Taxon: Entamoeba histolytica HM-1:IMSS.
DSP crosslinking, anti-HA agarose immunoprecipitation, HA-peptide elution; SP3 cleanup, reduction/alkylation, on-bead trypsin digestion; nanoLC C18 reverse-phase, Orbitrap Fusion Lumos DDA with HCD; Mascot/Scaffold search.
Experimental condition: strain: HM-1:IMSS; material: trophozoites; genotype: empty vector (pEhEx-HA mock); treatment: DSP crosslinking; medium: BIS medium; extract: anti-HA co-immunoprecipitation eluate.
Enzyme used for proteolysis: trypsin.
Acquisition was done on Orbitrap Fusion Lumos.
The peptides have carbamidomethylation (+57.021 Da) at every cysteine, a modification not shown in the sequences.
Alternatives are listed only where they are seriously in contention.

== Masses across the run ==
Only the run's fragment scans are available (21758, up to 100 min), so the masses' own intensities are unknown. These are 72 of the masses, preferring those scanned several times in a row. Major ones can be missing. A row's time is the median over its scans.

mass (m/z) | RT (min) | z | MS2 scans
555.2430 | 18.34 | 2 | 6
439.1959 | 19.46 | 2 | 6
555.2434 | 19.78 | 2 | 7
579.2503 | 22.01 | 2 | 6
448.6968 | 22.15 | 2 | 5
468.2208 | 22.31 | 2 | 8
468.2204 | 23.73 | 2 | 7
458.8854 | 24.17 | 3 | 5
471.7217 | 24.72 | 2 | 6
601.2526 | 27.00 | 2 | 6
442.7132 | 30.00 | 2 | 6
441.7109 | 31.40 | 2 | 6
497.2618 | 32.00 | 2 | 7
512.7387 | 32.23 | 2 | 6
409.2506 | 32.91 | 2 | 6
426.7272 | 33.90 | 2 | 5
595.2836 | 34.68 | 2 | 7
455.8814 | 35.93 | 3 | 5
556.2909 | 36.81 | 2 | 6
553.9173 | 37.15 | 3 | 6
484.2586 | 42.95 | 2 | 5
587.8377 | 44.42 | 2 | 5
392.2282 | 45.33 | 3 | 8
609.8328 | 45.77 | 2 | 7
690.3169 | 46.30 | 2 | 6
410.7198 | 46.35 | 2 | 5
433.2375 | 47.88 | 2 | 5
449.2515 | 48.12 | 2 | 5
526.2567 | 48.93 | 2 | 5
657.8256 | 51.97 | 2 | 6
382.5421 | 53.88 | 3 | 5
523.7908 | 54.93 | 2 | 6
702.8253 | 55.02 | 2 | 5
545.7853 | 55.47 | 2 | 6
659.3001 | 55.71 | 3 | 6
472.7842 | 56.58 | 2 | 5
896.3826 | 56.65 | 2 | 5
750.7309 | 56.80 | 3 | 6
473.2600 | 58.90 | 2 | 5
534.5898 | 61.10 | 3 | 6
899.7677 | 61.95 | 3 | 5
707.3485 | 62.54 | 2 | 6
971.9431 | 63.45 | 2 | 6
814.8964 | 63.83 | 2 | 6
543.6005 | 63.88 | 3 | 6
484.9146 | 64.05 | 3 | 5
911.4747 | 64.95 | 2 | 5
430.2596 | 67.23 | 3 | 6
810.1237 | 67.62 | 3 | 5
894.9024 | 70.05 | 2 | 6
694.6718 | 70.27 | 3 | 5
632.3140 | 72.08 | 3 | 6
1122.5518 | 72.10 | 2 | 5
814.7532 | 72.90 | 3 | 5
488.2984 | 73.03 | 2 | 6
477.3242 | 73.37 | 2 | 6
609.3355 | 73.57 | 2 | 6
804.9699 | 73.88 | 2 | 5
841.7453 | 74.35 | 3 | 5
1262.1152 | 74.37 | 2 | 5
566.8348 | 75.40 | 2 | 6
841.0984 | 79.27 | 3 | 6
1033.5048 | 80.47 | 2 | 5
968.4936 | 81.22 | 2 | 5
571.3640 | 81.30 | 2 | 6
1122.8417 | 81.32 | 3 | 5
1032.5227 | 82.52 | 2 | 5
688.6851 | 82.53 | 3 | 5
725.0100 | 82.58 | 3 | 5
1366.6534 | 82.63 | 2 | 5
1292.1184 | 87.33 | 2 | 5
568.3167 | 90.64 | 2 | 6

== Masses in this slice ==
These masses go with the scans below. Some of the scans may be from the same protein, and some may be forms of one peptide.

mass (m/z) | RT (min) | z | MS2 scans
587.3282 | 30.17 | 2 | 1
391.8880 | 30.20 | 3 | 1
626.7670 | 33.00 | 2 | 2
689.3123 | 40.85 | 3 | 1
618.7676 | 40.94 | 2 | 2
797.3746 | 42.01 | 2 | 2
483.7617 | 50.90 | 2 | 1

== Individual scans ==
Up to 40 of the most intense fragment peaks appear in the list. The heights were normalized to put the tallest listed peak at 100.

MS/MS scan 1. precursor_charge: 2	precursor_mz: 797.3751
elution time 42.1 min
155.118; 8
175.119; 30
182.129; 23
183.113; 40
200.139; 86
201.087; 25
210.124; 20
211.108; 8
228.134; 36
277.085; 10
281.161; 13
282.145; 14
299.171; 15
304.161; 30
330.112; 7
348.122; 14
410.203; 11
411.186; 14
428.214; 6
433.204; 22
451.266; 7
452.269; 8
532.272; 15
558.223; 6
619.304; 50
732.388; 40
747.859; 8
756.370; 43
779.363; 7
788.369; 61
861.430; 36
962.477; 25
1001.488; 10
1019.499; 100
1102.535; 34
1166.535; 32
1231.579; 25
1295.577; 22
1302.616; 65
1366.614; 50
Best match: QVAEM[Oxidation]GTELSVEER
Confidence: very high, 99%
Could also be: n/a
From: 14-3-3 protein 2 (EHI_098280, P42649)
Peak identities: y1 at 175.12, a2 at 200.14, int(AE) at 201.09, b2-H2O at 210.12, b2-NH3 at 211.11, b2 at 228.13, int(EM[Oxidation]) at 277.09, b3-H2O at 281.16, b3-NH3 at 282.15, b3 at 299.17, y2 at 304.16, int(AEM[Oxidation]-H2O) at 330.11, int(AEM[Oxidation]) at 348.12, b4-H2O at 410.20, b4-NH3 at 411.19, b4 at 428.21, y3 at 433.20, y4 at 532.27, b5-NH3 at 558.22, y5 at 619.30, y6 at 732.39, prec-H2O++ at 788.37, y7 at 861.43, y8 at 962.48, y9-H2O at 1001.49, y9 at 1019.50, y10-CH4SO at 1102.54, y10 at 1166.54, y11-CH4SO at 1231.58, y11 at 1295.58, y12-CH4SO at 1302.62, y12 at 1366.61

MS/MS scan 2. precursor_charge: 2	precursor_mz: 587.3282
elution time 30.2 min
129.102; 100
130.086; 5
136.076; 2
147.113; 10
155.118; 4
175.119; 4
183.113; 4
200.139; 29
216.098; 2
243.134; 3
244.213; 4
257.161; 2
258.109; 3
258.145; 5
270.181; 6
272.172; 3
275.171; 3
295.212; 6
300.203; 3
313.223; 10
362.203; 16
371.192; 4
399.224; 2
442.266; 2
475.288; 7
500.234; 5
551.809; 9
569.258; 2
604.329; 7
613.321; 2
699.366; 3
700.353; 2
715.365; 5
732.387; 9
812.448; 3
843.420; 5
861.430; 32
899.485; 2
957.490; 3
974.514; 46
Best match: AKIEQELSQK
Confidence: very high, 99%
Could also be: n/a
From: 14-3-3 protein 2 (EHI_098280, P42649)
Peak identities: y1-H2O at 129.10, y1-NH3 at 130.09, y1 at 147.11, b2-NH3 at 183.11, b2 at 200.14, int(SQ) at 216.10, int(IE) at 243.13, y2-H2O at 257.16, int(EQ) at 258.11, y2-NH3 at 258.15, y2 at 275.17, b3-H2O at 295.21, b3 at 313.22, y3 at 362.20, int(IEQ) at 371.19, b4 at 442.27, y4 at 475.29, int(IEQE) at 500.23, y9++ at 551.81, y5 at 604.33, b6 at 699.37, y6-NH3 at 715.37, y6 at 732.39, b7 at 812.45, y7-H2O at 843.42, y7 at 861.43, b8 at 899.49, y8-NH3 at 957.49, y8 at 974.51

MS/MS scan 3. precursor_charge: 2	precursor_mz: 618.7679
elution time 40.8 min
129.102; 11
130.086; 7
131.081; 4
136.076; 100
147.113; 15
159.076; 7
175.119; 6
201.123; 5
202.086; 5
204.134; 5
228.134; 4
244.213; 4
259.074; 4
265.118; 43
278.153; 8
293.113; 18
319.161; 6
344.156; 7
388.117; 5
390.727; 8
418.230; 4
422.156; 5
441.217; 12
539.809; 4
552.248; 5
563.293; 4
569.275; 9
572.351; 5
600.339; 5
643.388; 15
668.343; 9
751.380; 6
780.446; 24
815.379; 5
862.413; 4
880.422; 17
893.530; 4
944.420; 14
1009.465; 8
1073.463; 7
Best match: YEEM[Oxidation]VQYMK
Confidence: very high, 99%
Could also be: n/a
From: 14-3-3 protein 2 (EHI_098280, P42649)
Peak identities: y1-H2O at 129.10, y1-NH3 at 130.09, imm(Y) at 136.08, y1 at 147.11, int(VQ) at 228.13, a2 at 265.12, y2 at 278.15, b2 at 293.11, b3 at 422.16, y3 at 441.22, y4-NH3 at 552.25, y4 at 569.28, y5 at 668.34, y6-CH4SO at 751.38, y6 at 815.38, y7-CH4SO at 880.42, y7 at 944.42, y8-CH4SO at 1009.47, y8 at 1073.46

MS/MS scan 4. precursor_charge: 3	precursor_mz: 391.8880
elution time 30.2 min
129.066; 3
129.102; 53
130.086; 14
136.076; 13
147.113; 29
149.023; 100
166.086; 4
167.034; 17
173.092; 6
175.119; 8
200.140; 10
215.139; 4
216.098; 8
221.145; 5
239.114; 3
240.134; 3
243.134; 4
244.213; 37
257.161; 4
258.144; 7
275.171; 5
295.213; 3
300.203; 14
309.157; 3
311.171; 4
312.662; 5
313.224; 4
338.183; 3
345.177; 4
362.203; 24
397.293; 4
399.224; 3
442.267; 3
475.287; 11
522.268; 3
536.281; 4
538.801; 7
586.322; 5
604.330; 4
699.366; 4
The same neutral mass as scan 2, at another charge and at about the same time. Shared peaks include scan 2's b3, b4, b6, y1, y2, y3, y4 and y5.
Best match: AKIEQELSQK
Confidence: very high, 99%
Could also be: n/a
From: 14-3-3 protein 2 (EHI_098280, P42649)
Peak identities: y1-H2O at 129.10, y1-NH3 at 130.09, y1 at 147.11, y3-NH3++ at 173.09, b2 at 200.14, y2-H2O at 257.16, y2-NH3 at 258.14, y2 at 275.17, b3-H2O at 295.21, b3 at 313.22, y3-NH3 at 345.18, y3 at 362.20, b4 at 442.27, y4 at 475.29, y5-H2O at 586.32, y5 at 604.33, b6 at 699.37

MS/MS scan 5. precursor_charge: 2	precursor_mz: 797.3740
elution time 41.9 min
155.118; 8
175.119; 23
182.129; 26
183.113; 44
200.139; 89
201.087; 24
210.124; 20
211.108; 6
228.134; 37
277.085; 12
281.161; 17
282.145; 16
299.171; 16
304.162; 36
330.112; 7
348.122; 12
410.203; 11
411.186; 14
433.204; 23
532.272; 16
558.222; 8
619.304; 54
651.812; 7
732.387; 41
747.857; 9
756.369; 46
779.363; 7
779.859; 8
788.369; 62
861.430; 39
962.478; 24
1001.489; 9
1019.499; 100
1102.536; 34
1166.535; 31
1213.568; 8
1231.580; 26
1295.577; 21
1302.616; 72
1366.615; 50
Same precursor as scan 1 and at about the same time. Recurring here: that scan's y5, y6, y7, y8, y9, y10, y11 and y12.
Best match: QVAEM[Oxidation]GTELSVEER
Confidence: very high, 99%
Could also be: n/a
From: 14-3-3 protein 2 (EHI_098280, P42649)
Peak identities: y1 at 175.12, a2 at 200.14, int(AE) at 201.09, b2-H2O at 210.12, b2-NH3 at 211.11, b2 at 228.13, int(EM[Oxidation]) at 277.09, b3-H2O at 281.16, b3-NH3 at 282.15, b3 at 299.17, y2 at 304.16, int(AEM[Oxidation]-H2O) at 330.11, int(AEM[Oxidation]) at 348.12, b4-H2O at 410.20, b4-NH3 at 411.19, y3 at 433.20, y4 at 532.27, b5-NH3 at 558.22, y5 at 619.30, y6 at 732.39, prec-H2O++ at 788.37, y7 at 861.43, y8 at 962.48, y9-H2O at 1001.49, y9 at 1019.50, y10-CH4SO at 1102.54, y10 at 1166.54, y11-CH4SO at 1231.58, y11 at 1295.58, y12-CH4SO at 1302.62, y12 at 1366.62

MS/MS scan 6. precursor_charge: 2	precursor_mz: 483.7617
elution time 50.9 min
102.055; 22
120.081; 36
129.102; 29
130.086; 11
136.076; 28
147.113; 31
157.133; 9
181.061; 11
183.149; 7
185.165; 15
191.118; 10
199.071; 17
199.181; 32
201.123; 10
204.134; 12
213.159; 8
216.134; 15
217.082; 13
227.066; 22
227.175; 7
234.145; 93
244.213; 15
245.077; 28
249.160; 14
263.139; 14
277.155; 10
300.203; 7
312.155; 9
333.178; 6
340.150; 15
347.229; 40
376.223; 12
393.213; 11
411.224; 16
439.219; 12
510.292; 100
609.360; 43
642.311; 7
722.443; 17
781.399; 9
Best match: EDLVYLSK
Confidence: very high, 99%
Could also be: n/a
From: 14-3-3 protein 2 (EHI_098280, P42649)
Peak identities: a1 at 102.06, y1-H2O at 129.10, y1-NH3 at 130.09, imm(Y) at 136.08, y1 at 147.11, int(LV-CO) at 185.17, int(LS) at 201.12, int(LV) at 213.16, y2-H2O at 216.13, a2 at 217.08, b2-H2O at 227.07, y2 at 234.15, b2 at 245.08, int(YL-CO) at 249.16, int(VY) at 263.14, int(YL) at 277.16, b3-H2O at 340.15, y3 at 347.23, int(LVY) at 376.22, b4-H2O at 439.22, y4 at 510.29, y5 at 609.36, y6 at 722.44

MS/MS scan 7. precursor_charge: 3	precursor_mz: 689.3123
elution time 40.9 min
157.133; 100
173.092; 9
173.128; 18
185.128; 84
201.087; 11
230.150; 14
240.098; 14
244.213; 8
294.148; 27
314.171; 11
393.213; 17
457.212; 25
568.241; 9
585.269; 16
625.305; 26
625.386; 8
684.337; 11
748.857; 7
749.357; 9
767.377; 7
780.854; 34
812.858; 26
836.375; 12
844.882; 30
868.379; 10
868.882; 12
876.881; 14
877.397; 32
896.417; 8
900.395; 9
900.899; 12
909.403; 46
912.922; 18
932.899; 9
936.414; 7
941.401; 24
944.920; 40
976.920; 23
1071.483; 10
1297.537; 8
Best match: LAEQSERYEEM[Oxidation]VQYM[Oxidation]K
Confidence: very high, 99%
Could also be: n/a
From: 14-3-3 protein 2 (EHI_098280, P42649)
Peak identities: a2 at 157.13, int(AE-CO) at 173.09, b2 at 185.13, int(AE) at 201.09, y2-CH4SO at 230.15, y2 at 294.15, b3 at 314.17, y3-CH4SO at 393.21, y3 at 457.21, y4-NH3 at 568.24, y4 at 585.27, y5 at 684.34, y6-CH4SO at 767.38, y12-CH4SO++ at 780.85, y12++ at 812.86, y13-CH4SO++ at 844.88, y13++ at 876.88, y7-CH4SO at 896.42, y14-CH4SO++ at 909.40, y14++ at 941.40, y15-CH4SO++ at 944.92, y15++ at 976.92

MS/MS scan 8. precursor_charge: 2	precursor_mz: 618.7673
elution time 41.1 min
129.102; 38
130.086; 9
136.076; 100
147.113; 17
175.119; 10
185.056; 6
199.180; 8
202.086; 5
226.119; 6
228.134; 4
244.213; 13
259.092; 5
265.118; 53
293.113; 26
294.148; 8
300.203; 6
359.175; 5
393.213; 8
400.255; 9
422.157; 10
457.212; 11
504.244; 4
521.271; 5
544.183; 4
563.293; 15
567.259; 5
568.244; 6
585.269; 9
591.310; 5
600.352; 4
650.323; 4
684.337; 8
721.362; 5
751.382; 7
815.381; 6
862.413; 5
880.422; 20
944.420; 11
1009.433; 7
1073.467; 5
The same precursor as scan 3 and at about the same time. A modification may sit on another residue here, which would move the fragments between the two sites. Recurring here: that scan's b2, b3, y1, y6, y7 and y8.
Best match: YEEMVQYM[Oxidation]K
Confidence: very high, 99%
Could also be: n/a
From: 14-3-3 protein 2 (EHI_098280, P42649)
Peak identities: y1-H2O at 129.10, y1-NH3 at 130.09, imm(Y) at 136.08, y1 at 147.11, int(VQ) at 228.13, int(EE) at 259.09, a2 at 265.12, b2 at 293.11, y2 at 294.15, int(MVQ) at 359.18, y3-CH4SO at 393.21, b3 at 422.16, y3 at 457.21, y4-CH4SO at 521.27, y4-H2O at 567.26, y4-NH3 at 568.24, y4 at 585.27, y5 at 684.34, y6-CH4SO at 751.38, y6 at 815.38, y7-CH4SO at 880.42, y7 at 944.42, y8 at 1073.47

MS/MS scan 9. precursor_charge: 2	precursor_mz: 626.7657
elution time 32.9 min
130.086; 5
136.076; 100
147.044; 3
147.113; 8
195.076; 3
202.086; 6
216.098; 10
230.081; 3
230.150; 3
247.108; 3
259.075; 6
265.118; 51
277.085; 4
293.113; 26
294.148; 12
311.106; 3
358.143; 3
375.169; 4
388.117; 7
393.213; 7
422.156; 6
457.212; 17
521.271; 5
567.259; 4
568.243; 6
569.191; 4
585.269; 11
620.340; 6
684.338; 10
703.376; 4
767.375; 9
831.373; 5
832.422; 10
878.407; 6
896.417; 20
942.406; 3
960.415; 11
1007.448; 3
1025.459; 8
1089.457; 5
Compared with scan 3, this peptide measures about 16.00 Da heavier. Shared peaks include that scan's b2, b3 and y1. Moved by the same mass: that scan's y2 to 294.15, y3 to 457.21, y4 to 585.27, y5 to 684.34, y6 to 831.37.
Best match: YEEM[Oxidation]VQYM[Oxidation]K
Confidence: very high, 99%
Could also be: n/a
From: 14-3-3 protein 2 (EHI_098280, P42649)
Peak identities: y1-NH3 at 130.09, imm(Y) at 136.08, y1 at 147.11, y2-CH4SO at 230.15, int(EM[Oxidation]-H2O) at 259.08, a2 at 265.12, int(EM[Oxidation]) at 277.09, b2 at 293.11, y2 at 294.15, int(YM[Oxidation]) at 311.11, int(M[Oxidation]VQ) at 375.17, y3-CH4SO at 393.21, b3 at 422.16, y3 at 457.21, y4-CH4SO at 521.27, y4-H2O at 567.26, y4-NH3 at 568.24, b4 at 569.19, y4 at 585.27, y5-CH4SO at 620.34, y5 at 684.34, y6-CH4SO at 767.38, y6 at 831.37, y7-CH4SO at 896.42, y7-H2O at 942.41, y7 at 960.42, y8-CH4SO at 1025.46, y8 at 1089.46

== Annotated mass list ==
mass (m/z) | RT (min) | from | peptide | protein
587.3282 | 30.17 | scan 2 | AKIEQELSQK | EHI_098280
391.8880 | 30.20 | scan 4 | AKIEQELSQK | EHI_098280
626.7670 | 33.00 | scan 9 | YEEM[Oxidation]VQYM[Oxidation]K | EHI_098280
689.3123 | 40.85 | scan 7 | LAEQSERYEEM[Oxidation]VQYM[Oxidation]K | EHI_098280
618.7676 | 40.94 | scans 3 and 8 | YEEM[Oxidation]VQYMK | EHI_098280
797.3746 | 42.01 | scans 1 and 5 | QVAEM[Oxidation]GTELSVEER | EHI_098280
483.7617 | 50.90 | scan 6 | EDLVYLSK | EHI_098280

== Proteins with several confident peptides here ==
- Scans 1, 2, 3, 4, 5, 6, 7, 8 and 9: 5 peptides of 14-3-3 protein 2 (EHI_098280, P42649). These scans cover residues 5-42 and 87-96 of its 238 residues.